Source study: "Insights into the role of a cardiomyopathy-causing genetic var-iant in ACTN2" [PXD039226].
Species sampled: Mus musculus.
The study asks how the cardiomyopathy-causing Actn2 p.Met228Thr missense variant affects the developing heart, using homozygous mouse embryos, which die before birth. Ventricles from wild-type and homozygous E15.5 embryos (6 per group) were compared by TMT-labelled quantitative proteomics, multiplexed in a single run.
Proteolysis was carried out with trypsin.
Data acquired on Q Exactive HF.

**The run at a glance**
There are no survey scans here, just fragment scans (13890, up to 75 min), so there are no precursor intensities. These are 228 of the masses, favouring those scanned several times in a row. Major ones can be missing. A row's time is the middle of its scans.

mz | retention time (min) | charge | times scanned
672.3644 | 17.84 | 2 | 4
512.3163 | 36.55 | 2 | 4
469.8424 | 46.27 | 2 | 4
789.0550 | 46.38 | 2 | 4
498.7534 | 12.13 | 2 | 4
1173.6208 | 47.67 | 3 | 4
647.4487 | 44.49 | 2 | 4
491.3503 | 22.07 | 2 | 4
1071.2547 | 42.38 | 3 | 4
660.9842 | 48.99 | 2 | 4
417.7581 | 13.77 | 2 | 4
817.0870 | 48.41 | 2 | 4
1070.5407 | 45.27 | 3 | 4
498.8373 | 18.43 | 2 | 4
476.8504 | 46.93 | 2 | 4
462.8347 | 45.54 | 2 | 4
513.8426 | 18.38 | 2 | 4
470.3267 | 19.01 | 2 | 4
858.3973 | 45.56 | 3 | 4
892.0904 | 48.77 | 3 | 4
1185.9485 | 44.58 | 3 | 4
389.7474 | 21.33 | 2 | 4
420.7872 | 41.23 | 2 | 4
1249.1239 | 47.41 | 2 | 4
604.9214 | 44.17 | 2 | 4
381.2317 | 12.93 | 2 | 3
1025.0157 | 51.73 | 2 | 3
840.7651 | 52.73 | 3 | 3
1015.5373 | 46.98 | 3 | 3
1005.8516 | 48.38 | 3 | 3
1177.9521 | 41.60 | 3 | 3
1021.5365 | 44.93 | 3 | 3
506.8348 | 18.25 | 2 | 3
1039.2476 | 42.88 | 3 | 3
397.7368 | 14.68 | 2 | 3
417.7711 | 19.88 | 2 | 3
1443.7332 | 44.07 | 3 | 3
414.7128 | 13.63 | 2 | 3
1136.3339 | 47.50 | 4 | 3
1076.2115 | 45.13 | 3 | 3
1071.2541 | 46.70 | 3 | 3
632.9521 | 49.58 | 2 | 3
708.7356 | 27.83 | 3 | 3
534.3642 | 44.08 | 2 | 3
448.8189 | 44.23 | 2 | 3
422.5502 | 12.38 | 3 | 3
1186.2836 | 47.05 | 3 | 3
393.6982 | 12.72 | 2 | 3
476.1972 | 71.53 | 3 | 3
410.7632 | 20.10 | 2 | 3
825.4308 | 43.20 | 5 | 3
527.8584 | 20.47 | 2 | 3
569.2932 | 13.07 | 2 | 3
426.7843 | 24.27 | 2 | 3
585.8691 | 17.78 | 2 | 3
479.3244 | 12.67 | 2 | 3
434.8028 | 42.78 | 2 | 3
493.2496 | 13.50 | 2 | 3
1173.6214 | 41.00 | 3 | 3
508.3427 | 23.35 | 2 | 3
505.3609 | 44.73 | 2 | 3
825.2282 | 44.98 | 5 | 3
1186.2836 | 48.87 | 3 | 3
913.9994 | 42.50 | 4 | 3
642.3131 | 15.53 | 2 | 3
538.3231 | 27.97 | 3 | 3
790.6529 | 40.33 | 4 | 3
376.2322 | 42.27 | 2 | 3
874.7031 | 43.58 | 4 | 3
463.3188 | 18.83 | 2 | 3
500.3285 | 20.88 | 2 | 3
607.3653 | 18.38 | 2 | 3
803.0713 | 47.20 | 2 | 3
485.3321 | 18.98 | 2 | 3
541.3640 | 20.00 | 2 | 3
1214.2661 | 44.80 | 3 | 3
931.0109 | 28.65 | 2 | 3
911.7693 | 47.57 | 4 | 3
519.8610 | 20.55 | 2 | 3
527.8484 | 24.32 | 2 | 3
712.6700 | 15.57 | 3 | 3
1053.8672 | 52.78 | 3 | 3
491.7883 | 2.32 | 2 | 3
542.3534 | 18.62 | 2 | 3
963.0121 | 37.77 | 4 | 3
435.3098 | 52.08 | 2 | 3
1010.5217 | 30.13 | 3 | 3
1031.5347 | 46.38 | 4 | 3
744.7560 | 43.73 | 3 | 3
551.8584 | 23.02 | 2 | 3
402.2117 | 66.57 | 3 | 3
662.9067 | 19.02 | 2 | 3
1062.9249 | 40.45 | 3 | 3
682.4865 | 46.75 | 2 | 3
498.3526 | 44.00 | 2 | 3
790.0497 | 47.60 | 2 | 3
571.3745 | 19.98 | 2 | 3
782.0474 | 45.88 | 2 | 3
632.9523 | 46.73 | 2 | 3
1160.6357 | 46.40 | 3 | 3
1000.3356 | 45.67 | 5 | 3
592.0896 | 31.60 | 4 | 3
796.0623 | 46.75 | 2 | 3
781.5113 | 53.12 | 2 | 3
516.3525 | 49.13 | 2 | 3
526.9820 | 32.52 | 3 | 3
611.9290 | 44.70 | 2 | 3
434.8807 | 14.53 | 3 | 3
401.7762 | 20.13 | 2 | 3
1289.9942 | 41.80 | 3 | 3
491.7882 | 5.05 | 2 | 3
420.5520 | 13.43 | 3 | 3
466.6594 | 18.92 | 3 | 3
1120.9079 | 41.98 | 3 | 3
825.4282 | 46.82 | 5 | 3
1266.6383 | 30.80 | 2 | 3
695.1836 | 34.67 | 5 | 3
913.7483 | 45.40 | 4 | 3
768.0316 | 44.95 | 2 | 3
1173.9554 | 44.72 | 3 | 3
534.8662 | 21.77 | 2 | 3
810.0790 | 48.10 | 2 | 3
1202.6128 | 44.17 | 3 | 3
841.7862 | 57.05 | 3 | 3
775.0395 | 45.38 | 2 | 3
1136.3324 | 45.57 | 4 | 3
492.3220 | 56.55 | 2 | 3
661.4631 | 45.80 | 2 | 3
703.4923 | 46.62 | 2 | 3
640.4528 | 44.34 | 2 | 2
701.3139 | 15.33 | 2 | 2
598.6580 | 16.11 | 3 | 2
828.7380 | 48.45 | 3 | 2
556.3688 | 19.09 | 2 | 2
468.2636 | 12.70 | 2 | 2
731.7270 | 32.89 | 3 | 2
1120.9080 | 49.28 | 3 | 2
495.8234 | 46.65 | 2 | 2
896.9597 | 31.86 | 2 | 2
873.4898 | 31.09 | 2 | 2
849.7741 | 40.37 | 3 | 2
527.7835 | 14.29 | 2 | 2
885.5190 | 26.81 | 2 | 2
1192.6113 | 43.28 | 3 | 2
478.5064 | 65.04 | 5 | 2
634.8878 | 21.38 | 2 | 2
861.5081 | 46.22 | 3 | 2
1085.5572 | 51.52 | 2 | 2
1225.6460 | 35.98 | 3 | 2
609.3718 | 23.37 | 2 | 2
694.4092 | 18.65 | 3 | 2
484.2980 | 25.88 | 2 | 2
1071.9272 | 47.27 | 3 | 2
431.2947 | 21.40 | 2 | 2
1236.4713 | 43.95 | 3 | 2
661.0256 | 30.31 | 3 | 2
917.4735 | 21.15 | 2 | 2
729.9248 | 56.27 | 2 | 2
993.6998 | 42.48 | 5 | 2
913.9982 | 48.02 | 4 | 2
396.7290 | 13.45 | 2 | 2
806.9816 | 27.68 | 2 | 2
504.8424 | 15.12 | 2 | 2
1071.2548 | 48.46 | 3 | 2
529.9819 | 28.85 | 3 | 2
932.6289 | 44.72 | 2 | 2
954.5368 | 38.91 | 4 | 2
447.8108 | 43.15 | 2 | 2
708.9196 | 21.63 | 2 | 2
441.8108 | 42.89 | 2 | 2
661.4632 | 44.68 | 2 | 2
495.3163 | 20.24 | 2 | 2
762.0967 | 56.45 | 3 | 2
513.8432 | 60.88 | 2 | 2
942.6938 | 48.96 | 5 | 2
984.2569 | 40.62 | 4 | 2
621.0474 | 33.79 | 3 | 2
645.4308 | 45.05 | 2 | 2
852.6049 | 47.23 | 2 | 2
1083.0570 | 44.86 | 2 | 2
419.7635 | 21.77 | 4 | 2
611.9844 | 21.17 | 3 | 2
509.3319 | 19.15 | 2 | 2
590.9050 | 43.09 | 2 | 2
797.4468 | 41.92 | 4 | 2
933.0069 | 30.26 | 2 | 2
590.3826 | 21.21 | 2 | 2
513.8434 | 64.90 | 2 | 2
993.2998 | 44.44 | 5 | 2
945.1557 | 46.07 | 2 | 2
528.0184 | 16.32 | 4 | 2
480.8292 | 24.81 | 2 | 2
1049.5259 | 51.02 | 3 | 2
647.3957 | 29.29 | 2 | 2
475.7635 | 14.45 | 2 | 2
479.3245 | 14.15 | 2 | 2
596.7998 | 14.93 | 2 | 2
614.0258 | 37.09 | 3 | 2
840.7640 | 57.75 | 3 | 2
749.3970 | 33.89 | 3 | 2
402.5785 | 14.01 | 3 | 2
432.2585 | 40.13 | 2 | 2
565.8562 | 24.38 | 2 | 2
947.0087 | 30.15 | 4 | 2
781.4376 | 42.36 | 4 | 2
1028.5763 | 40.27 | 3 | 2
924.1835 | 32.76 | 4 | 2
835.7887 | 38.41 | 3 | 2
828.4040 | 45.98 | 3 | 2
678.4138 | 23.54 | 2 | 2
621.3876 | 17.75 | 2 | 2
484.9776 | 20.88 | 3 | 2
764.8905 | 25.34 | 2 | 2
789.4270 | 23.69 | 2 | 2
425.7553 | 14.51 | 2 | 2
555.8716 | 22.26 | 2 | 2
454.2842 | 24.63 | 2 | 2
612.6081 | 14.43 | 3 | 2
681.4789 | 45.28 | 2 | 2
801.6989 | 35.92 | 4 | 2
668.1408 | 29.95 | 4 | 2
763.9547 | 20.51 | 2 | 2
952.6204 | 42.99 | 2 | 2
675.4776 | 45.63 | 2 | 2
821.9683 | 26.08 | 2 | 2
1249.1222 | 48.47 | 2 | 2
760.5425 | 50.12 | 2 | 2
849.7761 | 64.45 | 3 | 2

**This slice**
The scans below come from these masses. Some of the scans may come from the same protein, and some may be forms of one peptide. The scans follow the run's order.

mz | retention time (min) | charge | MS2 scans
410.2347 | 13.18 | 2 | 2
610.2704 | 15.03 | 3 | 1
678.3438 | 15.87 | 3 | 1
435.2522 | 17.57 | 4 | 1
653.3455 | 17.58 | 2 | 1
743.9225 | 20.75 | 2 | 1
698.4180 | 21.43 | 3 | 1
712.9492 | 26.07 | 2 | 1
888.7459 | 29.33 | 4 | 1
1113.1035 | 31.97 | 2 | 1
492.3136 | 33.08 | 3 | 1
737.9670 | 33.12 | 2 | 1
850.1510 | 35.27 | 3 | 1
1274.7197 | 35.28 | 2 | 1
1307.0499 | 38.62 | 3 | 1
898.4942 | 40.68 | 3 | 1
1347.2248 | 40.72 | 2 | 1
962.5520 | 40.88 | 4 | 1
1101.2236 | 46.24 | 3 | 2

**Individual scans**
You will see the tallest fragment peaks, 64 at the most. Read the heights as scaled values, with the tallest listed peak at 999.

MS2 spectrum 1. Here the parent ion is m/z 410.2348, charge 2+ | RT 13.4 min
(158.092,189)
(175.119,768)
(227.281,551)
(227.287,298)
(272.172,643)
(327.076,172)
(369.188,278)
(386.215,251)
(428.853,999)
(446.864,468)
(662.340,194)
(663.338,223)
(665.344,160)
Proposed sequence: none found

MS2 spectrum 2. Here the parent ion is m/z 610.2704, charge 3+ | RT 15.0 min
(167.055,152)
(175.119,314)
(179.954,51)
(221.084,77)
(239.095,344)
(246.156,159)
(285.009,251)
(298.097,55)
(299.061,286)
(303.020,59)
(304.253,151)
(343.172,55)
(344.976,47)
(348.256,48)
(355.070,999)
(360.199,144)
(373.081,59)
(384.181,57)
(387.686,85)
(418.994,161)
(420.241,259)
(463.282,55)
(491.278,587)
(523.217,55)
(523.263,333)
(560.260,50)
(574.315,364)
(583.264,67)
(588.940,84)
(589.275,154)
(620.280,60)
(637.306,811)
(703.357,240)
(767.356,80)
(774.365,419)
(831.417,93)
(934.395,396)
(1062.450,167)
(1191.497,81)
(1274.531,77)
Proposed sequence: [TMTpro]-DAM[Oxidation]EQC[Carbamidomethyl]HNYNAR
Certainty: 99%
Labelled peaks:
(167.055,152) [none]
(175.119,314) [y1]
(179.954,51) [none]
(221.084,77) [none]
(239.095,344) [none]
(246.156,159) [y2]
(285.009,251) [none]
(298.097,55) [internal C[Carbamidomethyl]H]
(299.061,286) [none]
(303.020,59) [none]
(304.253,151) [none]
(343.172,55) [y3-NH3]
(344.976,47) [none]
(348.256,48) [none]
(355.070,999) [none]
(360.199,144) [y3]
(373.081,59) [none]
(384.181,57) [none]
(387.686,85) [y6(2+)]
(418.994,161) [none]
(420.241,259) [b1]
(463.282,55) [a2]
(491.278,587) [b2]
(523.217,55) [y8-NH3(2+)]
(523.263,333) [y4]
(560.260,50) [none]
(574.315,364) [b3-CH4SO]
(583.264,67) [none]
(588.940,84) [parent-CH4SO(3+)]
(589.275,154) [parent-CH4SO(3+) M+1]
(620.280,60) [y5-NH3]
(637.306,811) [y5]
(703.357,240) [b4-CH4SO]
(767.356,80) [b4]
(774.365,419) [y6]
(831.417,93) [b5-CH4SO]
(934.395,396) [y7]
(1062.450,167) [y8]
(1191.497,81) [y9]
(1274.531,77) [y10-CH4SO]

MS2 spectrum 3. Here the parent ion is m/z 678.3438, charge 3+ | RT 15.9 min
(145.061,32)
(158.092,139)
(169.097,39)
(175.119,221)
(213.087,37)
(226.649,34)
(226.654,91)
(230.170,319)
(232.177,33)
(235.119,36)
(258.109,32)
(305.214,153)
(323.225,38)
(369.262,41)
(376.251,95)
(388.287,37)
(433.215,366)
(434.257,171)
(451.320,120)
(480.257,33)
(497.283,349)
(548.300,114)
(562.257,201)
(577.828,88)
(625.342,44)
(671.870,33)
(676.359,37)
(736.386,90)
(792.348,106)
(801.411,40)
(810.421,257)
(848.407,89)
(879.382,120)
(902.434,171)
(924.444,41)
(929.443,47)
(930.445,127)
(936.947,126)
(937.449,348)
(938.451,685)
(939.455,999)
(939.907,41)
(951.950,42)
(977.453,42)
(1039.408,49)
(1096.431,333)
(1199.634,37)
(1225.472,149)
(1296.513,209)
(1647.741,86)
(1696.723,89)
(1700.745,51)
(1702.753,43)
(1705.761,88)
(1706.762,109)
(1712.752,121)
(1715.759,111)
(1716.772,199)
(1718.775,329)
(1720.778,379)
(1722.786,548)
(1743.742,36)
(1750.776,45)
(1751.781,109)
Proposed sequence: [TMTpro]-K[TMTpro]AEGC[Carbamidomethyl]STEEGSGGR
Certainty: 99%
Labelled peaks:
(145.061,32) [none]
(158.092,139) [y1-NH3]
(169.097,39) [none]
(175.119,221) [y1]
(213.087,37) [none]
(226.649,34) [none]
(226.654,91) [none]
(230.170,319) [none]
(232.177,33) [none]
(235.119,36) [none]
(258.109,32) [internal AEG]
(305.214,153) [intact tag]
(323.225,38) [none]
(369.262,41) [b1(2+)]
(376.251,95) [none]
(388.287,37) [none]
(433.215,366) [y5]
(434.257,171) [none]
(451.320,120) [none]
(480.257,33) [none]
(497.283,349) [none]
(548.300,114) [none]
(562.257,201) [y6]
(577.828,88) [b5(2+)]
(625.342,44) [none]
(671.870,33) [b7(2+)]
(676.359,37) [none]
(736.386,90) [b8(2+)]
(792.348,106) [y8]
(801.411,40) [none]
(810.421,257) [none]
(848.407,89) [none]
(879.382,120) [y9]
(902.434,171) [none]
(924.444,41) [none]
(929.443,47) [none]
(930.445,127) [none]
(936.947,126) [none]
(937.449,348) [none]
(938.451,685) [none]
(939.455,999) [none]
(939.907,41) [none]
(951.950,42) [none]
(977.453,42) [none]
(1039.408,49) [y10]
(1096.431,333) [y11]
(1199.634,37) [none]
(1225.472,149) [y12]
(1296.513,209) [y13]
(1647.741,86) [none]
(1696.723,89) [none]
(1700.745,51) [none]
(1702.753,43) [none]
(1705.761,88) [none]
(1706.762,109) [none]
(1712.752,121) [none]
(1715.759,111) [none]
(1716.772,199) [none]
(1718.775,329) [none]
(1720.778,379) [none]
(1722.786,548) [none]
(1743.742,36) [none]
(1750.776,45) [none]
(1751.781,109) [none]

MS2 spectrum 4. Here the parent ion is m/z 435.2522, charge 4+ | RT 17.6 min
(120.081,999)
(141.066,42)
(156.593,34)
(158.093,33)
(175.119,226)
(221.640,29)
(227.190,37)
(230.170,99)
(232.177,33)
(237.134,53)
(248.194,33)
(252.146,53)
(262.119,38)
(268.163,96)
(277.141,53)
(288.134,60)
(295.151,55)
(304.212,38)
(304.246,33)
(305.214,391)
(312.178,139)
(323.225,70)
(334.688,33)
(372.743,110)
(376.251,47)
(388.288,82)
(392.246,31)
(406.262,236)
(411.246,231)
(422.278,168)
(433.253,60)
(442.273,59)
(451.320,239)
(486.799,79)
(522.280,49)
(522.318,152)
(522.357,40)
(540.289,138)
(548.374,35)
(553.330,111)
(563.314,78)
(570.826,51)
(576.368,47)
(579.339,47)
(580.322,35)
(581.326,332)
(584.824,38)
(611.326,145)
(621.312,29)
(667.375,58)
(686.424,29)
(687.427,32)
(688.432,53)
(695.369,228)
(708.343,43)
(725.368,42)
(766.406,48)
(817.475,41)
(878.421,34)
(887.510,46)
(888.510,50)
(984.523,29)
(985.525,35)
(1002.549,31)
Proposed sequence: [TMTpro]-EFNAEVHRK[TMTpro]
Certainty: 99%
Labelled peaks:
(120.081,999) [Imm-F]
(141.066,42) [none]
(156.593,34) [none]
(158.093,33) [none]
(175.119,226) [none]
(221.640,29) [none]
(227.190,37) [none]
(230.170,99) [none]
(232.177,33) [none]
(237.134,53) [internal VH]
(248.194,33) [none]
(252.146,53) [none]
(262.119,38) [internal FN]
(268.163,96) [none]
(277.141,53) [none]
(288.134,60) [none]
(295.151,55) [none]
(304.212,38) [y2(2+)]
(304.246,33) [none]
(305.214,391) [intact tag]
(312.178,139) [none]
(323.225,70) [none]
(334.688,33) [none]
(372.743,110) [y3(2+)]
(376.251,47) [none]
(388.288,82) [none]
(392.246,31) [none]
(406.262,236) [a1]
(411.246,231) [none]
(422.278,168) [y4(2+)]
(433.253,60) [none]
(442.273,59) [none]
(451.320,239) [y1]
(486.799,79) [y5(2+)]
(522.280,49) [internal EVHR]
(522.318,152) [y6(2+)]
(522.357,40) [none]
(540.289,138) [none]
(548.374,35) [none]
(553.330,111) [a2]
(563.314,78) [b2-H2O]
(570.826,51) [y7-NH3(2+)]
(576.368,47) [none]
(579.339,47) [y7(2+)]
(580.322,35) [none]
(581.326,332) [b2]
(584.824,38) [none]
(611.326,145) [none]
(621.312,29) [none]
(667.375,58) [a3]
(686.424,29) [none]
(687.427,32) [none]
(688.432,53) [none]
(695.369,228) [b3]
(708.343,43) [none]
(725.368,42) [none]
(766.406,48) [b4]
(817.475,41) [none]
(878.421,34) [b5-NH3]
(887.510,46) [none]
(888.510,50) [none]
(984.523,29) [none]
(985.525,35) [none]
(1002.549,31) [none]

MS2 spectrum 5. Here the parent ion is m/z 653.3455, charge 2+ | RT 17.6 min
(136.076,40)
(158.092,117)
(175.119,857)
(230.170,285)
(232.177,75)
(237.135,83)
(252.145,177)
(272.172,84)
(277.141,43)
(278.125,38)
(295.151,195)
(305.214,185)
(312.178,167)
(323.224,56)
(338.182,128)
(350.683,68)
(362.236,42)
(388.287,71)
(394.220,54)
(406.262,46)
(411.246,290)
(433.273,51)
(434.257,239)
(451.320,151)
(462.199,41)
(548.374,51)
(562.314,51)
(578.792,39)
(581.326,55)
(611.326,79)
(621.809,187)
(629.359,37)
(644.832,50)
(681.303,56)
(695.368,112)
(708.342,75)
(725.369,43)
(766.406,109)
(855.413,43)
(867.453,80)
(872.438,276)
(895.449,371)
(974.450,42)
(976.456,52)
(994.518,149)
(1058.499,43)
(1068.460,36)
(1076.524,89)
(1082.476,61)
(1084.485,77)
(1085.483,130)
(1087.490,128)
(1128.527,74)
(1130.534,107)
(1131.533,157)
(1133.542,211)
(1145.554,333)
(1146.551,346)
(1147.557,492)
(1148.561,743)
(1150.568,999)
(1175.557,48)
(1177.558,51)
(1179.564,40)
Relative to scan 4, the neutral mass is about 432.30 Da lighter. Recurring here: scan 4's b2, b3 and b4.
Proposed sequence: [TMTpro]-EFNAEVHR
Certainty: 99%
Labelled peaks:
(136.076,40) [none]
(158.092,117) [y1-NH3]
(175.119,857) [y1]
(230.170,285) [none]
(232.177,75) [none]
(237.135,83) [none]
(252.145,177) [none]
(272.172,84) [none]
(277.141,43) [none]
(278.125,38) [none]
(295.151,195) [y2-NH3]
(305.214,185) [intact tag]
(312.178,167) [y2]
(323.224,56) [none]
(338.182,128) [none]
(350.683,68) [none]
(362.236,42) [none]
(388.287,71) [none]
(394.220,54) [y3-NH3]
(406.262,46) [a1]
(411.246,290) [y3]
(433.273,51) [none]
(434.257,239) [b1]
(451.320,151) [none]
(462.199,41) [internal FNAE]
(548.374,51) [none]
(562.314,51) [none]
(578.792,39) [none]
(581.326,55) [b2]
(611.326,79) [y5]
(621.809,187) [none]
(629.359,37) [none]
(644.832,50) [parent-NH3(2+)]
(681.303,56) [none]
(695.368,112) [b3]
(708.342,75) [y6-NH3]
(725.369,43) [y6]
(766.406,109) [b4]
(855.413,43) [y7-NH3]
(867.453,80) [a5]
(872.438,276) [y7]
(895.449,371) [b5]
(974.450,42) [none]
(976.456,52) [none]
(994.518,149) [b6]
(1058.499,43) [none]
(1068.460,36) [none]
(1076.524,89) [none]
(1082.476,61) [none]
(1084.485,77) [none]
(1085.483,130) [none]
(1087.490,128) [none]
(1128.527,74) [none]
(1130.534,107) [none]
(1131.533,157) [none]
(1133.542,211) [none]
(1145.554,333) [none]
(1146.551,346) [none]
(1147.557,492) [none]
(1148.561,743) [none]
(1150.568,999) [none]
(1175.557,48) [none]
(1177.558,51) [none]
(1179.564,40) [none]

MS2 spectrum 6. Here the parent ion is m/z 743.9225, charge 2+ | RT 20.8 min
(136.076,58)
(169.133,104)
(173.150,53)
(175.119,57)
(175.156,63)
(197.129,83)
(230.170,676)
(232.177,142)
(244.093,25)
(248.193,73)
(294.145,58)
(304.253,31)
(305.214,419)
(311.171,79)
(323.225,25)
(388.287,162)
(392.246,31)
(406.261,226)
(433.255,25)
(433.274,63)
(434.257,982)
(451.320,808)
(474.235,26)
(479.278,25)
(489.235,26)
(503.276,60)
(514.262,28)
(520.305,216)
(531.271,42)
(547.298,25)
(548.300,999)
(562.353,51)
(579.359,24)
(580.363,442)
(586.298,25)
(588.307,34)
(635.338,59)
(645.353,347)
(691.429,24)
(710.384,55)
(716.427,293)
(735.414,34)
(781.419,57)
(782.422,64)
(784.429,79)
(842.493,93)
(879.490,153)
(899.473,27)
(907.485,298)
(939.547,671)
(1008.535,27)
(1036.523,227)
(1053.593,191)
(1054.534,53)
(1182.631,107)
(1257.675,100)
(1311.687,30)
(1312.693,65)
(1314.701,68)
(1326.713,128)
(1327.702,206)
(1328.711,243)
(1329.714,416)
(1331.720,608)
Proposed sequence: [TMTpro]-ENPVYEK[TMTpro]
Certainty: 98%
Labelled peaks:
(136.076,58) [Imm-Y]
(169.133,104) [internal PV-CO]
(173.150,53) [none]
(175.119,57) [none]
(175.156,63) [none]
(197.129,83) [internal PV]
(230.170,676) [none]
(232.177,142) [none]
(244.093,25) [none]
(248.193,73) [none]
(294.145,58) [none]
(304.253,31) [none]
(305.214,419) [intact tag]
(311.171,79) [internal NPV]
(323.225,25) [none]
(388.287,162) [none]
(392.246,31) [none]
(406.261,226) [a1]
(433.255,25) [none]
(433.274,63) [none]
(434.257,982) [b1]
(451.320,808) [y1]
(474.235,26) [internal NPVY]
(479.278,25) [none]
(489.235,26) [internal PVYE]
(503.276,60) [none]
(514.262,28) [none]
(520.305,216) [a2]
(531.271,42) [b2-NH3]
(547.298,25) [none]
(548.300,999) [b2]
(562.353,51) [y2-H2O]
(579.359,24) [none]
(580.363,442) [y2]
(586.298,25) [none]
(588.307,34) [none]
(635.338,59) [none]
(645.353,347) [b3]
(691.429,24) [none]
(710.384,55) [none]
(716.427,293) [none]
(735.414,34) [parent-NH3(2+)]
(781.419,57) [none]
(782.422,64) [none]
(784.429,79) [none]
(842.493,93) [y4]
(879.490,153) [a5]
(899.473,27) [none]
(907.485,298) [b5]
(939.547,671) [y5]
(1008.535,27) [a6]
(1036.523,227) [b6]
(1053.593,191) [y6]
(1054.534,53) [none]
(1182.631,107) [none]
(1257.675,100) [none]
(1311.687,30) [none]
(1312.693,65) [none]
(1314.701,68) [none]
(1326.713,128) [none]
(1327.702,206) [none]
(1328.711,243) [none]
(1329.714,416) [none]
(1331.720,608) [none]

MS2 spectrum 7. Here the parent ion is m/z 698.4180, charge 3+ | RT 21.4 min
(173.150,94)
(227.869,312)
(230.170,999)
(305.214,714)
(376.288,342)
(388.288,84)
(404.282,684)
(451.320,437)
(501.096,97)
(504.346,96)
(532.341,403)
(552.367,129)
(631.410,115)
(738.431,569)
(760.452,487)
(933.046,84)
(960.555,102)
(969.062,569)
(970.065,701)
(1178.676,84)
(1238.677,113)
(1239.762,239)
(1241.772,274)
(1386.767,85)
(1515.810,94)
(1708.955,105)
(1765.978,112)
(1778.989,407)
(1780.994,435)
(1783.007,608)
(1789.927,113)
Proposed sequence: [TMTpro]-VQVEYK[TMTpro]GETK[TMTpro]
Certainty: 99%
Labelled peaks:
(173.150,94) [none]
(227.869,312) [none]
(230.170,999) [none]
(305.214,714) [intact tag]
(376.288,342) [a1]
(388.288,84) [none]
(404.282,684) [b1]
(451.320,437) [y1]
(501.096,97) [none]
(504.346,96) [a2]
(532.341,403) [b2]
(552.367,129) [y2]
(631.410,115) [b3]
(738.431,569) [y4]
(760.452,487) [b4]
(933.046,84) [none]
(960.555,102) [none]
(969.062,569) [none]
(970.065,701) [none]
(1178.676,84) [none]
(1238.677,113) [none]
(1239.762,239) [none]
(1241.772,274) [none]
(1386.767,85) [none]
(1515.810,94) [none]
(1708.955,105) [none]
(1765.978,112) [none]
(1778.989,407) [none]
(1780.994,435) [none]
(1783.007,608) [none]
(1789.927,113) [none]

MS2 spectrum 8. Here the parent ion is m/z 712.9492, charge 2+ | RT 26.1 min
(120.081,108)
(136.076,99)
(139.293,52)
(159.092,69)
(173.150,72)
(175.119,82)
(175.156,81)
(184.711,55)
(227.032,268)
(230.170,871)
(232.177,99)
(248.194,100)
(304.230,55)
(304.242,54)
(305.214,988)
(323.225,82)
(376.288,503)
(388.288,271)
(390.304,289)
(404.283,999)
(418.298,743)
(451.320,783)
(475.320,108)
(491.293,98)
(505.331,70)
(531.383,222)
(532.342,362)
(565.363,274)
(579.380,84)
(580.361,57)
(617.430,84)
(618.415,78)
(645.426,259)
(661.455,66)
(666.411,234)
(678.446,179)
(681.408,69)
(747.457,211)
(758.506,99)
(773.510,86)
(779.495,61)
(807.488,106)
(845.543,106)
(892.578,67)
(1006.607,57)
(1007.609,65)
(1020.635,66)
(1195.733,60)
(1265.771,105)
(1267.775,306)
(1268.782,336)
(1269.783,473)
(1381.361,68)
Proposed sequence: [TMTpro]-VTLELGGK[TMTpro]
Certainty: 50%
Next best: [TMTpro]-LSLELGGK[TMTpro] - 30%
Different peptides fit this precursor.
Labelled peaks for the leading candidate:
(120.081,108) [none]
(136.076,99) [none]
(139.293,52) [none]
(159.092,69) [none]
(173.150,72) [none]
(175.119,82) [none]
(175.156,81) [none]
(184.711,55) [none]
(227.032,268) [none]
(230.170,871) [none]
(232.177,99) [none]
(248.194,100) [none]
(304.230,55) [none]
(304.242,54) [none]
(305.214,988) [intact tag]
(323.225,82) [none]
(376.288,503) [a1]
(388.288,271) [none]
(390.304,289) [none]
(404.283,999) [b1]
(418.298,743) [none]
(451.320,783) [y1]
(475.320,108) [none]
(491.293,98) [none]
(505.331,70) [b2]
(531.383,222) [none]
(532.342,362) [none]
(565.363,274) [y3]
(579.380,84) [none]
(580.361,57) [none]
(617.430,84) [none]
(618.415,78) [b3]
(645.426,259) [none]
(661.455,66) [none]
(666.411,234) [none]
(678.446,179) [y4]
(681.408,69) [none]
(747.457,211) [b4]
(758.506,99) [none]
(773.510,86) [none]
(779.495,61) [none]
(807.488,106) [y5]
(845.543,106) [none]
(892.578,67) [none]
(1006.607,57) [none]
(1007.609,65) [none]
(1020.635,66) [none]
(1195.733,60) [none]
(1265.771,105) [none]
(1267.775,306) [none]
(1268.782,336) [none]
(1269.783,473) [none]
(1381.361,68) [none]

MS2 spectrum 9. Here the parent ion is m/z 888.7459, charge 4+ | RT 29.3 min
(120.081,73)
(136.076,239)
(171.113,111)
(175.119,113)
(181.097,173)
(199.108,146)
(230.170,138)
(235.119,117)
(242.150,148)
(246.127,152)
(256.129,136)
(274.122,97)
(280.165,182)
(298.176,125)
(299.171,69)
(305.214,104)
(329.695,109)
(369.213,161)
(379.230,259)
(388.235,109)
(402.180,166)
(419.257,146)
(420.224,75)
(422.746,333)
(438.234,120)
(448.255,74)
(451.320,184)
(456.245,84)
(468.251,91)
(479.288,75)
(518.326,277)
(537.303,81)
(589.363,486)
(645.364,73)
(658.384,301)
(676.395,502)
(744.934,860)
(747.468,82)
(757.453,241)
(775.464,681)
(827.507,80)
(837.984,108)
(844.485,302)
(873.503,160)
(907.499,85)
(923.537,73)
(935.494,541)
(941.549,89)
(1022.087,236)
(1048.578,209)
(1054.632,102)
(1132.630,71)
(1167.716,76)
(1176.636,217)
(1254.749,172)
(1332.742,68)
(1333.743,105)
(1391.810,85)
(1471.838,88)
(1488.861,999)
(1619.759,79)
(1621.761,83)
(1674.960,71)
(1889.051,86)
Proposed sequence: [TMTpro]-NVASVC[Carbamidomethyl]LQIGYPTVASVPHSIINGYK[TMTpro]R
Certainty: 99%
Labelled peaks:
(120.081,73) [none]
(136.076,239) [Imm-Y]
(171.113,111) [internal VA]
(175.119,113) [y1]
(181.097,173) [internal PT-H2O]
(199.108,146) [internal PT]
(230.170,138) [none]
(235.119,117) [internal PH]
(242.150,148) [internal LQ]
(246.127,152) [internal C[Carbamidomethyl]L-CO]
(256.129,136) [none]
(274.122,97) [internal C[Carbamidomethyl]L]
(280.165,182) [internal PTV-H2O]
(298.176,125) [internal PTV]
(299.171,69) [internal QIG]
(305.214,104) [intact tag]
(329.695,109) [none]
(369.213,161) [internal PTVA]
(379.230,259) [none]
(388.235,109) [none]
(402.180,166) [internal C[Carbamidomethyl]LQ]
(419.257,146) [b1]
(420.224,75) [none]
(422.746,333) [none]
(438.234,120) [none]
(448.255,74) [none]
(451.320,184) [none]
(456.245,84) [internal PTVAS]
(468.251,91) [none]
(479.288,75) [none]
(518.326,277) [b2]
(537.303,81) [none]
(589.363,486) [b3]
(645.364,73) [none]
(658.384,301) [b4-H2O]
(676.395,502) [b4]
(744.934,860) [y10(2+)]
(747.468,82) [a5]
(757.453,241) [b5-H2O]
(775.464,681) [b5]
(827.507,80) [y4]
(837.984,108) [y12(2+)]
(844.485,302) [none]
(873.503,160) [y13(2+)]
(907.499,85) [a6]
(923.537,73) [none]
(935.494,541) [b6]
(941.549,89) [y5]
(1022.087,236) [y16(2+)]
(1048.578,209) [b7]
(1054.632,102) [y6]
(1132.630,71) [none]
(1167.716,76) [y7]
(1176.636,217) [b8]
(1254.749,172) [y8]
(1332.742,68) [none]
(1333.743,105) [none]
(1391.810,85) [y9]
(1471.838,88) [y10-NH3]
(1488.861,999) [y10]
(1619.759,79) [none]
(1621.761,83) [none]
(1674.960,71) [y12]
(1889.051,86) [none]

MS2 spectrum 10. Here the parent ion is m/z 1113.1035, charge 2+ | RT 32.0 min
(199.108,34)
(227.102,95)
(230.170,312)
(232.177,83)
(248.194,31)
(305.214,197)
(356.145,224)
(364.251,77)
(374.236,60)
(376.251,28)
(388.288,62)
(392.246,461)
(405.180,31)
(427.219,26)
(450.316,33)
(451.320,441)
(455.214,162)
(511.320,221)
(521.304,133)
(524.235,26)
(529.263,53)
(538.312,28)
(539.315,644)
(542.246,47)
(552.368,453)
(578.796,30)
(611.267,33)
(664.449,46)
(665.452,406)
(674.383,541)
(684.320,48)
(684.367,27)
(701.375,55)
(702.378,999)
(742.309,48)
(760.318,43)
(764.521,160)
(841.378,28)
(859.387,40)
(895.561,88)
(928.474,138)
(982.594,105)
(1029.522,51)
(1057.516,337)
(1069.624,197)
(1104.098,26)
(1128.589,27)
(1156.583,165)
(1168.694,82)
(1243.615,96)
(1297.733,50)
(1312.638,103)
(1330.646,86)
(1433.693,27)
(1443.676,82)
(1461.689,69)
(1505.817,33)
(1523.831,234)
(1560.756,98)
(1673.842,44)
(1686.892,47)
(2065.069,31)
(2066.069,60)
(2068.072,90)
Proposed sequence: [TMTpro]-SFYPEEVSSMVLTK[TMTpro]
Certainty: 99%
Labelled peaks:
(199.108,34) [internal PE-CO]
(227.102,95) [internal PE]
(230.170,312) [none]
(232.177,83) [none]
(248.194,31) [none]
(305.214,197) [intact tag]
(356.145,224) [internal PEE]
(364.251,77) [a1]
(374.236,60) [none]
(376.251,28) [none]
(388.288,62) [none]
(392.246,461) [b1]
(405.180,31) [internal VSSM]
(427.219,26) [none]
(450.316,33) [none]
(451.320,441) [y1]
(455.214,162) [internal PEEV]
(511.320,221) [a2]
(521.304,133) [b2-H2O]
(524.235,26) [none]
(529.263,53) [none]
(538.312,28) [none]
(539.315,644) [b2]
(542.246,47) [internal PEEVS]
(552.368,453) [y2]
(578.796,30) [none]
(611.267,33) [none]
(664.449,46) [none]
(665.452,406) [y3]
(674.383,541) [a3]
(684.320,48) [none]
(684.367,27) [b3-H2O]
(701.375,55) [none]
(702.378,999) [b3]
(742.309,48) [none]
(760.318,43) [none]
(764.521,160) [y4]
(841.378,28) [none]
(859.387,40) [none]
(895.561,88) [y5]
(928.474,138) [b5]
(982.594,105) [y6]
(1029.522,51) [a6]
(1057.516,337) [b6]
(1069.624,197) [y7]
(1104.098,26) [parent-H2O(2+)]
(1128.589,27) [a7]
(1156.583,165) [b7]
(1168.694,82) [y8]
(1243.615,96) [b8]
(1297.733,50) [y9]
(1312.638,103) [b9-H2O]
(1330.646,86) [b9]
(1433.693,27) [a10]
(1443.676,82) [b10-H2O]
(1461.689,69) [b10]
(1505.817,33) [y11-H2O]
(1523.831,234) [y11]
(1560.756,98) [b11]
(1673.842,44) [b12]
(1686.892,47) [y12]
(2065.069,31) [none]
(2066.069,60) [none]
(2068.072,90) [none]

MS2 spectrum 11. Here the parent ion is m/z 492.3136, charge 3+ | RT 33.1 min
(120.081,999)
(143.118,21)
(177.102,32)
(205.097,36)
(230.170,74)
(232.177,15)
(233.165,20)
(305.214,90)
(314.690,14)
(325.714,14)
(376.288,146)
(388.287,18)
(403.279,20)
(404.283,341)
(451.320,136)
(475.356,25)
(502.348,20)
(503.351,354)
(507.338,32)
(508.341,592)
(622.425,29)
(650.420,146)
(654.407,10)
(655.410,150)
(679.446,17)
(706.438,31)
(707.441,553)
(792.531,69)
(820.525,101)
Proposed sequence: [TMTpro]-VVFGLFGK[TMTpro]
Certainty: 99%
Labelled peaks:
(120.081,999) [Imm-F]
(143.118,21) [none]
(177.102,32) [internal FG-CO]
(205.097,36) [internal FG]
(230.170,74) [none]
(232.177,15) [none]
(233.165,20) [none]
(305.214,90) [intact tag]
(314.690,14) [none]
(325.714,14) [none]
(376.288,146) [a1]
(388.287,18) [none]
(403.279,20) [none]
(404.283,341) [b1]
(451.320,136) [y1]
(475.356,25) [a2]
(502.348,20) [none]
(503.351,354) [b2]
(507.338,32) [none]
(508.341,592) [y2]
(622.425,29) [a3]
(650.420,146) [b3]
(654.407,10) [none]
(655.410,150) [y3]
(679.446,17) [a4]
(706.438,31) [none]
(707.441,553) [b4]
(792.531,69) [a5]
(820.525,101) [b5]

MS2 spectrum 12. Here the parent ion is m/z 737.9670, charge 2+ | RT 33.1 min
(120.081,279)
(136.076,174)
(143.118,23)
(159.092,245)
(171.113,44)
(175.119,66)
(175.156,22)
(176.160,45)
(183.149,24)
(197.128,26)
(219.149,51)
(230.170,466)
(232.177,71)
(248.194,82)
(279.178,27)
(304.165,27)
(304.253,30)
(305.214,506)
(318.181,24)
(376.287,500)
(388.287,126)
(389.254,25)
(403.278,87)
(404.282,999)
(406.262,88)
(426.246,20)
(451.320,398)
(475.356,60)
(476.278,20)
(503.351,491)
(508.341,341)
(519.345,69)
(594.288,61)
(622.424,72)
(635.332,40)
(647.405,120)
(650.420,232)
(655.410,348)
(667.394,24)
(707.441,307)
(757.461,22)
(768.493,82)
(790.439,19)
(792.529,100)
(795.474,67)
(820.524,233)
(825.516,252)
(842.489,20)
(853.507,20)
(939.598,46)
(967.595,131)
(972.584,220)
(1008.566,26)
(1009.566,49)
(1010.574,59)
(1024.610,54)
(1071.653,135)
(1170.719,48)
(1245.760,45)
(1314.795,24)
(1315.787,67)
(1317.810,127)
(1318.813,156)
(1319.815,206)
The same neutral mass as scan 11, in a different charge state and at about the same time. The peaks in common include scan 11's b1, b2, b3, b4, b5, y1, y2 and y3.
Proposed sequence: [TMTpro]-VVFGLFGK[TMTpro]
Certainty: 99%
Labelled peaks:
(120.081,279) [Imm-F]
(136.076,174) [none]
(143.118,23) [internal GL-CO]
(159.092,245) [none]
(171.113,44) [internal GL]
(175.119,66) [none]
(175.156,22) [none]
(176.160,45) [none]
(183.149,24) [none]
(197.128,26) [none]
(219.149,51) [none]
(230.170,466) [none]
(232.177,71) [none]
(248.194,82) [none]
(279.178,27) [none]
(304.165,27) [internal VFG]
(304.253,30) [none]
(305.214,506) [intact tag]
(318.181,24) [internal FGL]
(376.287,500) [a1]
(388.287,126) [none]
(389.254,25) [none]
(403.278,87) [none]
(404.282,999) [b1]
(406.262,88) [none]
(426.246,20) [none]
(451.320,398) [y1]
(475.356,60) [a2]
(476.278,20) [none]
(503.351,491) [b2]
(508.341,341) [y2]
(519.345,69) [none]
(594.288,61) [none]
(622.424,72) [a3]
(635.332,40) [none]
(647.405,120) [none]
(650.420,232) [b3]
(655.410,348) [y3]
(667.394,24) [none]
(707.441,307) [b4]
(757.461,22) [none]
(768.493,82) [y4]
(790.439,19) [none]
(792.529,100) [a5]
(795.474,67) [none]
(820.524,233) [b5]
(825.516,252) [y5]
(842.489,20) [none]
(853.507,20) [none]
(939.598,46) [a6]
(967.595,131) [b6]
(972.584,220) [y6]
(1008.566,26) [none]
(1009.566,49) [none]
(1010.574,59) [none]
(1024.610,54) [b7]
(1071.653,135) [y7]
(1170.719,48) [none]
(1245.760,45) [none]
(1314.795,24) [none]
(1315.787,67) [none]
(1317.810,127) [none]
(1318.813,156) [none]
(1319.815,206) [none]

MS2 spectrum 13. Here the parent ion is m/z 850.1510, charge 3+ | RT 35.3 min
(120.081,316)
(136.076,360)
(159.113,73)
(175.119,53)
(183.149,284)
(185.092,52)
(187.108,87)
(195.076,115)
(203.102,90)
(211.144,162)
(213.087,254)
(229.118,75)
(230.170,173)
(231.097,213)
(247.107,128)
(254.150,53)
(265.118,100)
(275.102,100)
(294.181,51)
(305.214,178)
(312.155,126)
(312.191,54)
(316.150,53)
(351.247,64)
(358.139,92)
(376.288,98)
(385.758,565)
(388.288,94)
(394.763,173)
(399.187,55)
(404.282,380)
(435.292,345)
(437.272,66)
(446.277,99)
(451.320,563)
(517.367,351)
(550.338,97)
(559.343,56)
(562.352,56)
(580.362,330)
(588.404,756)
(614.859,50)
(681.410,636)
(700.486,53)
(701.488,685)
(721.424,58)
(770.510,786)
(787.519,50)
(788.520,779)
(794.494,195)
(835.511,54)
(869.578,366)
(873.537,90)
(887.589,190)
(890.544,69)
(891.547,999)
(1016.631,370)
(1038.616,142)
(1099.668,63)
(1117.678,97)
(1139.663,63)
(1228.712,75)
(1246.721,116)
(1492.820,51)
Proposed sequence: [TMTpro]-VLALSVETEYTFPLTEK[TMTpro]
Certainty: 99%
Labelled peaks:
(120.081,316) [Imm-F]
(136.076,360) [Imm-Y]
(159.113,73) [internal SV-CO]
(175.119,53) [none]
(183.149,284) [internal PL-CO]
(185.092,52) [none]
(187.108,87) [internal SV]
(195.076,115) [none]
(203.102,90) [internal ET-CO]
(211.144,162) [internal PL]
(213.087,254) [internal ET-H2O]
(229.118,75) [internal VE]
(230.170,173) [none]
(231.097,213) [internal ET]
(247.107,128) [internal YT-H2O]
(254.150,53) [none]
(265.118,100) [internal YT]
(275.102,100) [none]
(294.181,51) [internal PLT-H2O]
(305.214,178) [intact tag]
(312.155,126) [none]
(312.191,54) [internal PLT]
(316.150,53) [internal SVE]
(351.247,64) [none]
(358.139,92) [none]
(376.288,98) [a1]
(385.758,565) [none]
(388.288,94) [none]
(394.763,173) [none]
(399.187,55) [none]
(404.282,380) [b1]
(435.292,345) [none]
(437.272,66) [y5-H2O(2+)]
(446.277,99) [y5(2+)]
(451.320,563) [y1]
(517.367,351) [b2]
(550.338,97) [none]
(559.343,56) [none]
(562.352,56) [y2-H2O]
(580.362,330) [y2]
(588.404,756) [b3]
(614.859,50) [none]
(681.410,636) [y3]
(700.486,53) [none]
(701.488,685) [b4]
(721.424,58) [none]
(770.510,786) [b5-H2O]
(787.519,50) [none]
(788.520,779) [b5]
(794.494,195) [y4]
(835.511,54) [none]
(869.578,366) [b6-H2O]
(873.537,90) [y5-H2O]
(887.589,190) [b6]
(890.544,69) [none]
(891.547,999) [y5]
(1016.631,370) [b7]
(1038.616,142) [y6]
(1099.668,63) [b8-H2O]
(1117.678,97) [b8]
(1139.663,63) [y7]
(1228.712,75) [b9-H2O]
(1246.721,116) [b9]
(1492.820,51) [b11-H2O]

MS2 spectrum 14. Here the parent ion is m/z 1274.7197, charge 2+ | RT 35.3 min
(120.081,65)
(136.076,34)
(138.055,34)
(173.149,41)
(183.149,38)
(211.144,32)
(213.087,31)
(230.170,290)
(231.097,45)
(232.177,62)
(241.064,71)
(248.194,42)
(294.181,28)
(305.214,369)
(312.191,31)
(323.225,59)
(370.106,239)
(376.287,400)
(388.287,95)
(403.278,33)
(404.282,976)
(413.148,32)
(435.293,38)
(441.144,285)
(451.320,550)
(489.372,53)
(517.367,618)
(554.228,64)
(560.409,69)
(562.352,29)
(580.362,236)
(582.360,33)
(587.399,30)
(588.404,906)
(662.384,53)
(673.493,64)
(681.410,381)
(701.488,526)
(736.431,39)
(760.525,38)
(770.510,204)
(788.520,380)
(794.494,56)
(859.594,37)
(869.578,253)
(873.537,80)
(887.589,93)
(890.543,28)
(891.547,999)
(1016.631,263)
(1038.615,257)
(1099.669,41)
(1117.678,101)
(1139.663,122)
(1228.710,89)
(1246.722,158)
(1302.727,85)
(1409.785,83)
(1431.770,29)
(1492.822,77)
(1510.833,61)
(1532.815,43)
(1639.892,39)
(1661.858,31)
The same neutral mass as scan 13, at another charge and at about the same time. Shared peaks include scan 13's b9, y1, y2, y3, y4, y5, y6 and y7.
Proposed sequence: [TMTpro]-VLALSVETEYTFPLTEK[TMTpro]
Certainty: 99%
Labelled peaks:
(120.081,65) [Imm-F]
(136.076,34) [Imm-Y]
(138.055,34) [none]
(173.149,41) [none]
(183.149,38) [internal PL-CO]
(211.144,32) [internal PL]
(213.087,31) [internal ET-H2O]
(230.170,290) [none]
(231.097,45) [internal ET]
(232.177,62) [none]
(241.064,71) [none]
(248.194,42) [none]
(294.181,28) [internal PLT-H2O]
(305.214,369) [intact tag]
(312.191,31) [internal PLT]
(323.225,59) [none]
(370.106,239) [none]
(376.287,400) [a1]
(388.287,95) [none]
(403.278,33) [none]
(404.282,976) [b1]
(413.148,32) [none]
(435.293,38) [none]
(441.144,285) [none]
(451.320,550) [y1]
(489.372,53) [a2]
(517.367,618) [b2]
(554.228,64) [none]
(560.409,69) [a3]
(562.352,29) [y2-H2O]
(580.362,236) [y2]
(582.360,33) [none]
(587.399,30) [none]
(588.404,906) [b3]
(662.384,53) [none]
(673.493,64) [a4]
(681.410,381) [y3]
(701.488,526) [b4]
(736.431,39) [none]
(760.525,38) [a5]
(770.510,204) [b5-H2O]
(788.520,380) [b5]
(794.494,56) [y4]
(859.594,37) [a6]
(869.578,253) [b6-H2O]
(873.537,80) [y5-H2O]
(887.589,93) [b6]
(890.543,28) [none]
(891.547,999) [y5]
(1016.631,263) [b7]
(1038.615,257) [y6]
(1099.669,41) [b8-H2O]
(1117.678,101) [b8]
(1139.663,122) [y7]
(1228.710,89) [b9-H2O]
(1246.722,158) [b9]
(1302.727,85) [y8]
(1409.785,83) [b10]
(1431.770,29) [y9]
(1492.822,77) [b11-H2O]
(1510.833,61) [b11]
(1532.815,43) [y10]
(1639.892,39) [b12-H2O]
(1661.858,31) [y11]

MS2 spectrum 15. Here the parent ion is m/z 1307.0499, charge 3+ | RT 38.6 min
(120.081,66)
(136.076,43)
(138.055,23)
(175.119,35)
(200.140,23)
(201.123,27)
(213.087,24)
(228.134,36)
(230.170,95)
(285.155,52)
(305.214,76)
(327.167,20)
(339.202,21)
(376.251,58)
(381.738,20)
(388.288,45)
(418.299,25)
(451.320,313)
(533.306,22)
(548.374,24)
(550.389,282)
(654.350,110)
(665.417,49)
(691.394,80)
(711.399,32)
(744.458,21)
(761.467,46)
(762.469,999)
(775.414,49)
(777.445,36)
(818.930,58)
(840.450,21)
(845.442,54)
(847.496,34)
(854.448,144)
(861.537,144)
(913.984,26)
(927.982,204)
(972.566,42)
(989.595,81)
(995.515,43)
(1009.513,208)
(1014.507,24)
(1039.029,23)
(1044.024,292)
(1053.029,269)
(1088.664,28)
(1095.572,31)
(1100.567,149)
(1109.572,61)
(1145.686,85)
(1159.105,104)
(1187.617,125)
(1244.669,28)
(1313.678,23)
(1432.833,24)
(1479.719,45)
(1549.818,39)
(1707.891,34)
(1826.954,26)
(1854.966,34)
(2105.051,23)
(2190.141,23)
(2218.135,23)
Proposed sequence: [TMTpro]-ASLDRPFTDLESAFYSIVGLSSLGVQVPDVK[TMTpro]
Certainty: 99%
Labelled peaks:
(120.081,66) [Imm-F]
(136.076,43) [Imm-Y]
(138.055,23) [none]
(175.119,35) [none]
(200.140,23) [internal VQ-CO]
(201.123,27) [internal SL]
(213.087,24) [internal PD]
(228.134,36) [internal VQ]
(230.170,95) [none]
(285.155,52) [internal GVQ]
(305.214,76) [intact tag]
(327.167,20) [none]
(339.202,21) [none]
(376.251,58) [b1]
(381.738,20) [y4(2+)]
(388.288,45) [none]
(418.299,25) [none]
(451.320,313) [y1]
(533.306,22) [none]
(548.374,24) [a3]
(550.389,282) [y2]
(654.350,110) [b9(2+)]
(665.417,49) [y3]
(691.394,80) [b4]
(711.399,32) [none]
(744.458,21) [y4-H2O]
(761.467,46) [none]
(762.469,999) [y4]
(775.414,49) [b11(2+)]
(777.445,36) [none]
(818.930,58) [b12(2+)]
(840.450,21) [none]
(845.442,54) [b13-H2O(2+)]
(847.496,34) [b5]
(854.448,144) [b13(2+)]
(861.537,144) [y5]
(913.984,26) [none]
(927.982,204) [b14(2+)]
(972.566,42) [y6-NH3]
(989.595,81) [y6]
(995.515,43) [none]
(1009.513,208) [b15(2+)]
(1014.507,24) [none]
(1039.029,23) [none]
(1044.024,292) [b16-H2O(2+)]
(1053.029,269) [b16(2+)]
(1088.664,28) [y7]
(1095.572,31) [none]
(1100.567,149) [b17-H2O(2+)]
(1109.572,61) [b17(2+)]
(1145.686,85) [y8]
(1159.105,104) [b18(2+)]
(1187.617,125) [b19(2+)]
(1244.669,28) [none]
(1313.678,23) [none]
(1432.833,24) [y11]
(1479.719,45) [none]
(1549.818,39) [b11]
(1707.891,34) [b13]
(1826.954,26) [a14]
(1854.966,34) [b14]
(2105.051,23) [b16]
(2190.141,23) [a17]
(2218.135,23) [b17]

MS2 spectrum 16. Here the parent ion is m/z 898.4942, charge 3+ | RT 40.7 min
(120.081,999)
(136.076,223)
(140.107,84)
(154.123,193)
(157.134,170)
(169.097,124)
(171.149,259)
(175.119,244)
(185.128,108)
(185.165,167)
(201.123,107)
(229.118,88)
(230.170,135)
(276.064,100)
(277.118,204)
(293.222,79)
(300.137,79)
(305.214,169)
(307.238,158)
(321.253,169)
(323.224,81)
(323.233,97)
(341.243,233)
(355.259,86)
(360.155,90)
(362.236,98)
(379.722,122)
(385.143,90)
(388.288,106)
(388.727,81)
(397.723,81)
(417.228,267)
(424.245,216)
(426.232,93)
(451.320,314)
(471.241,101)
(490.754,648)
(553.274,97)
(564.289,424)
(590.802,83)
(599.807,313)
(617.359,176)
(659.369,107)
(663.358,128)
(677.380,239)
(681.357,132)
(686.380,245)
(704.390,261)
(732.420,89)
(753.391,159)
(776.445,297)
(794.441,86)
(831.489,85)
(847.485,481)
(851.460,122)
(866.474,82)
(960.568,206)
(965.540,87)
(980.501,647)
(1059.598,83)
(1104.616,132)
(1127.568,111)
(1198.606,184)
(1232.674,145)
Proposed sequence: [TMTpro]-VDASVALLC[Carbamidomethyl]DIQNTIINNLFR
Certainty: 90%
Labelled peaks:
(120.081,999) [Imm-F]
(136.076,223) [none]
(140.107,84) [none]
(154.123,193) [none]
(157.134,170) [none]
(169.097,124) [none]
(171.149,259) [none]
(175.119,244) [y1]
(185.128,108) [none]
(185.165,167) [none]
(201.123,107) [none]
(229.118,88) [none]
(230.170,135) [none]
(276.064,100) [none]
(277.118,204) [none]
(293.222,79) [none]
(300.137,79) [none]
(305.214,169) [intact tag]
(307.238,158) [none]
(321.253,169) [none]
(323.224,81) [none]
(323.233,97) [none]
(341.243,233) [none]
(355.259,86) [none]
(360.155,90) [none]
(362.236,98) [none]
(379.722,122) [none]
(385.143,90) [none]
(388.288,106) [none]
(388.727,81) [y6(2+)]
(397.723,81) [none]
(417.228,267) [none]
(424.245,216) [none]
(426.232,93) [none]
(451.320,314) [none]
(471.241,101) [none]
(490.754,648) [none]
(553.274,97) [none]
(564.289,424) [none]
(590.802,83) [none]
(599.807,313) [none]
(617.359,176) [none]
(659.369,107) [b4-H2O]
(663.358,128) [y5]
(677.380,239) [b4]
(681.357,132) [none]
(686.380,245) [none]
(704.390,261) [none]
(732.420,89) [none]
(753.391,159) [none]
(776.445,297) [b5]
(794.441,86) [none]
(831.489,85) [none]
(847.485,481) [b6]
(851.460,122) [none]
(866.474,82) [none]
(960.568,206) [b7]
(965.540,87) [none]
(980.501,647) [none]
(1059.598,83) [none]
(1104.616,132) [y9]
(1127.568,111) [none]
(1198.606,184) [none]
(1232.674,145) [y10]

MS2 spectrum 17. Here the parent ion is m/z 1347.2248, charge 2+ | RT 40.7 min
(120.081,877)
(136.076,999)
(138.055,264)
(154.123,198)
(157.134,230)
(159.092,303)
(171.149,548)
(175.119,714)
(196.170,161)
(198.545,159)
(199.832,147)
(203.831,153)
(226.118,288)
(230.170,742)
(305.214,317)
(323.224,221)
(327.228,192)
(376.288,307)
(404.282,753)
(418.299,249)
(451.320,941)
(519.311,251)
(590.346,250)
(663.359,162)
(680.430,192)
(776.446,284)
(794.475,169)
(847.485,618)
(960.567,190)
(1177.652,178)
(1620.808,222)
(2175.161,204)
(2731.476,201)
The same neutral mass as scan 16, at another charge and at about the same time. Shared peaks include scan 16's b5, b6, b7, y1 and y5.
Proposed sequence: [TMTpro]-VDASVALLC[Carbamidomethyl]DIQNTIINNLFR
Certainty: 90%
Labelled peaks:
(120.081,877) [Imm-F]
(136.076,999) [none]
(138.055,264) [none]
(154.123,198) [none]
(157.134,230) [none]
(159.092,303) [none]
(171.149,548) [none]
(175.119,714) [y1]
(196.170,161) [none]
(198.545,159) [none]
(199.832,147) [none]
(203.831,153) [none]
(226.118,288) [none]
(230.170,742) [none]
(305.214,317) [intact tag]
(323.224,221) [none]
(327.228,192) [none]
(376.288,307) [a1]
(404.282,753) [b1]
(418.299,249) [none]
(451.320,941) [none]
(519.311,251) [b2]
(590.346,250) [b3]
(663.359,162) [y5]
(680.430,192) [none]
(776.446,284) [b5]
(794.475,169) [none]
(847.485,618) [b6]
(960.567,190) [b7]
(1177.652,178) [none]
(1620.808,222) [y13]
(2175.161,204) [y19]
(2731.476,201) [none]

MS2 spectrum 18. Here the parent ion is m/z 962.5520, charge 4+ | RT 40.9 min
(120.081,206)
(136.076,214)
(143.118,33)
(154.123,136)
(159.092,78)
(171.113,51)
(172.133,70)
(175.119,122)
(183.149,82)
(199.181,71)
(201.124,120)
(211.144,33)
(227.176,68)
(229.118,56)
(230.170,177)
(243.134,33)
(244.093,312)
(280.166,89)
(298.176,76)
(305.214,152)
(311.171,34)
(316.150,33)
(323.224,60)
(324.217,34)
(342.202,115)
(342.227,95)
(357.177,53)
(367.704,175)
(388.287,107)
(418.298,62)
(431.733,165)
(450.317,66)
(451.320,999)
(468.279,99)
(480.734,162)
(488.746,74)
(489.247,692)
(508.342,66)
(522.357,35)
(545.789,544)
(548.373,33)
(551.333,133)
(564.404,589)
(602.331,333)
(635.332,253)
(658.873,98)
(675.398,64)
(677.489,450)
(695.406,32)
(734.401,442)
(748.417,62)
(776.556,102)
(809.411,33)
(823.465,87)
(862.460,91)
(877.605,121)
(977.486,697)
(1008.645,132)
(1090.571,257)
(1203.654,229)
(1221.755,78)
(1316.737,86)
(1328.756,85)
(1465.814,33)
Proposed sequence: [TMTpro]-SENVQDLLLLDVTPLSLGIETAGGVMTVLIK[TMTpro]
Certainty: 90%
Labelled peaks:
(120.081,206) [none]
(136.076,214) [none]
(143.118,33) [internal LG-CO]
(154.123,136) [none]
(159.092,78) [none]
(171.113,51) [internal LG]
(172.133,70) [none]
(175.119,122) [none]
(183.149,82) [internal PL-CO]
(199.181,71) [internal LL-CO]
(201.124,120) [internal VT]
(211.144,33) [internal PL]
(227.176,68) [internal LL]
(229.118,56) [internal DL]
(230.170,177) [none]
(243.134,33) [internal IE]
(244.093,312) [internal EN]
(280.166,89) [internal VTP-H2O]
(298.176,76) [internal VTP]
(305.214,152) [intact tag]
(311.171,34) [none]
(316.150,33) [internal DVT]
(323.224,60) [none]
(324.217,34) [none]
(342.202,115) [internal DLL]
(342.227,95) [none]
(357.177,53) [internal QDL]
(367.704,175) [none]
(388.287,107) [none]
(418.298,62) [none]
(431.733,165) [none]
(450.317,66) [none]
(451.320,999) [y1]
(468.279,99) [internal PLSLG]
(480.734,162) [none]
(488.746,74) [none]
(489.247,692) [none]
(508.342,66) [none]
(522.357,35) [none]
(545.789,544) [none]
(548.373,33) [none]
(551.333,133) [none]
(564.404,589) [y2]
(602.331,333) [none]
(635.332,253) [b3]
(658.873,98) [none]
(675.398,64) [none]
(677.489,450) [y3]
(695.406,32) [none]
(734.401,442) [b4]
(748.417,62) [none]
(776.556,102) [y4]
(809.411,33) [none]
(823.465,87) [none]
(862.460,91) [b5]
(877.605,121) [y5]
(977.486,697) [b6]
(1008.645,132) [y6]
(1090.571,257) [b7]
(1203.654,229) [b8]
(1221.755,78) [y9]
(1316.737,86) [b9]
(1328.756,85) [none]
(1465.814,33) [none]

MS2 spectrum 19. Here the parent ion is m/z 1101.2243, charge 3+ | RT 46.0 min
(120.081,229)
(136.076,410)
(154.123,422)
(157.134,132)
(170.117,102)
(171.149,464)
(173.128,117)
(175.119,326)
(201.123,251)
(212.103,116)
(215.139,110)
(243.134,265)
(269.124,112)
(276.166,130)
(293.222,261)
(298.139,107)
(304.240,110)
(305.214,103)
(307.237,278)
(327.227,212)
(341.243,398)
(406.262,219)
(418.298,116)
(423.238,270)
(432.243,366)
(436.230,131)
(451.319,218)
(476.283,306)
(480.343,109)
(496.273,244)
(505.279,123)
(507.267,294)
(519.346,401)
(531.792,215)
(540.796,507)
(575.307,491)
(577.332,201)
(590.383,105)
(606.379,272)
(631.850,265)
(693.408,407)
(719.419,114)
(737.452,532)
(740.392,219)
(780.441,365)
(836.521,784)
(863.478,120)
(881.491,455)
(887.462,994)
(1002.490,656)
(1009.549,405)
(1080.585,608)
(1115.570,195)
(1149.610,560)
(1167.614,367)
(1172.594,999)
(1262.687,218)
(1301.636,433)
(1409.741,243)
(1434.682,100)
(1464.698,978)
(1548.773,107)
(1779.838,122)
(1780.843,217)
Proposed sequence: [TMTpro]-TLSSSTQASIEIDSLYEGIDFYTSITR
Certainty: 99%
Labelled peaks:
(120.081,229) [Imm-F]
(136.076,410) [Imm-Y]
(154.123,422) [none]
(157.134,132) [none]
(170.117,102) [none]
(171.149,464) [none]
(173.128,117) [internal LS-CO]
(175.119,326) [y1]
(201.123,251) [internal LS]
(212.103,116) [none]
(215.139,110) [internal IT]
(243.134,265) [internal IE]
(269.124,112) [none]
(276.166,130) [y2]
(293.222,261) [none]
(298.139,107) [none]
(304.240,110) [none]
(305.214,103) [intact tag]
(307.237,278) [none]
(327.227,212) [none]
(341.243,398) [none]
(406.262,219) [b1]
(418.298,116) [none]
(423.238,270) [none]
(432.243,366) [none]
(436.230,131) [none]
(451.319,218) [none]
(476.283,306) [y4]
(480.343,109) [none]
(496.273,244) [none]
(505.279,123) [none]
(507.267,294) [none]
(519.346,401) [b2]
(531.792,215) [none]
(540.796,507) [none]
(575.307,491) [none]
(577.332,201) [y5]
(590.383,105) [none]
(606.379,272) [b3]
(631.850,265) [none]
(693.408,407) [b4]
(719.419,114) [none]
(737.452,532) [none]
(740.392,219) [y6]
(780.441,365) [b5]
(836.521,784) [none]
(863.478,120) [b6-H2O]
(881.491,455) [b6]
(887.462,994) [y7]
(1002.490,656) [y8]
(1009.549,405) [b7]
(1080.585,608) [b8]
(1115.570,195) [y9]
(1149.610,560) [b9-H2O]
(1167.614,367) [b9]
(1172.594,999) [y10]
(1262.687,218) [b10-H2O]
(1301.636,433) [y11]
(1409.741,243) [b11]
(1434.682,100) [none]
(1464.698,978) [y12]
(1548.773,107) [none]
(1779.838,122) [y15]
(1780.843,217) [y15 M+1]

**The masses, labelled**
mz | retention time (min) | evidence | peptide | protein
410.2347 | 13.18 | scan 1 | unknown | -
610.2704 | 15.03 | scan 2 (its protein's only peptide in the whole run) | [TMTpro]-DAM[Oxidation]EQC[Carbamidomethyl]HNYNAR | Dpf2 (rests on one peptide)
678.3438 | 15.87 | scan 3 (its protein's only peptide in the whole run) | [TMTpro]-K[TMTpro]AEGC[Carbamidomethyl]STEEGSGGR | Cpsf1 (rests on one peptide)
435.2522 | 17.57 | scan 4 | [TMTpro]-EFNAEVHRK[TMTpro] | Rpl5
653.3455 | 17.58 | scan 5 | [TMTpro]-EFNAEVHR | Rpl5
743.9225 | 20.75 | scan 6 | [TMTpro]-ENPVYEK[TMTpro] | Rpl5
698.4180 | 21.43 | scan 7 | [TMTpro]-VQVEYK[TMTpro]GETK[TMTpro] | Hspa8
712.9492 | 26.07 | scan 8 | [TMTpro]-VTLELGGK[TMTpro] (uncertain) | -
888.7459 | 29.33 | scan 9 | [TMTpro]-NVASVC[Carbamidomethyl]LQIGYPTVASVPHSIINGYK[TMTpro]R | Rplp0
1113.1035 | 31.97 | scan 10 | [TMTpro]-SFYPEEVSSMVLTK[TMTpro] | Hspa8
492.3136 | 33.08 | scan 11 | [TMTpro]-VVFGLFGK[TMTpro] | Ppib
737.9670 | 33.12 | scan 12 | [TMTpro]-VVFGLFGK[TMTpro] | Ppib
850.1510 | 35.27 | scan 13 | [TMTpro]-VLALSVETEYTFPLTEK[TMTpro] | Rplp0
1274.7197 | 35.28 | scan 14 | [TMTpro]-VLALSVETEYTFPLTEK[TMTpro] | Rplp0
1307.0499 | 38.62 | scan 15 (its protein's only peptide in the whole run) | [TMTpro]-ASLDRPFTDLESAFYSIVGLSSLGVQVPDVK[TMTpro] | Rpn2 (rests on one peptide)
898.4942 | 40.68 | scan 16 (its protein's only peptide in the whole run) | [TMTpro]-VDASVALLC[Carbamidomethyl]DIQNTIINNLFR | Acadsb (rests on one peptide)
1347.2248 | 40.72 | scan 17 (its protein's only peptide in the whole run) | [TMTpro]-VDASVALLC[Carbamidomethyl]DIQNTIINNLFR | Acadsb (rests on one peptide)
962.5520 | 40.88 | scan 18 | [TMTpro]-SENVQDLLLLDVTPLSLGIETAGGVMTVLIK[TMTpro] | Hspa8
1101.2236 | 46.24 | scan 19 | [TMTpro]-TLSSSTQASIEIDSLYEGIDFYTSITR | Hspa8

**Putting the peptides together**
- Scans 4, 5 and 6: 3 peptides of Large ribosomal subunit protein uL18 (Rpl5, P47962). These scans cover residues 189-197 and 249-255 of its 297 residues.
- Scans 7, 10, 18 and 19: 4 peptides of Heat shock cognate 71 kDa protein (Hspa8, P63017). These scans cover residues 103-126, 273-299 and 385-415 of its 646 residues.
- Scans 9, 13 and 14: 2 peptides of Large ribosomal subunit protein uL10 (Rplp0, P14869). These scans cover residues 221-264 of its 317 residues.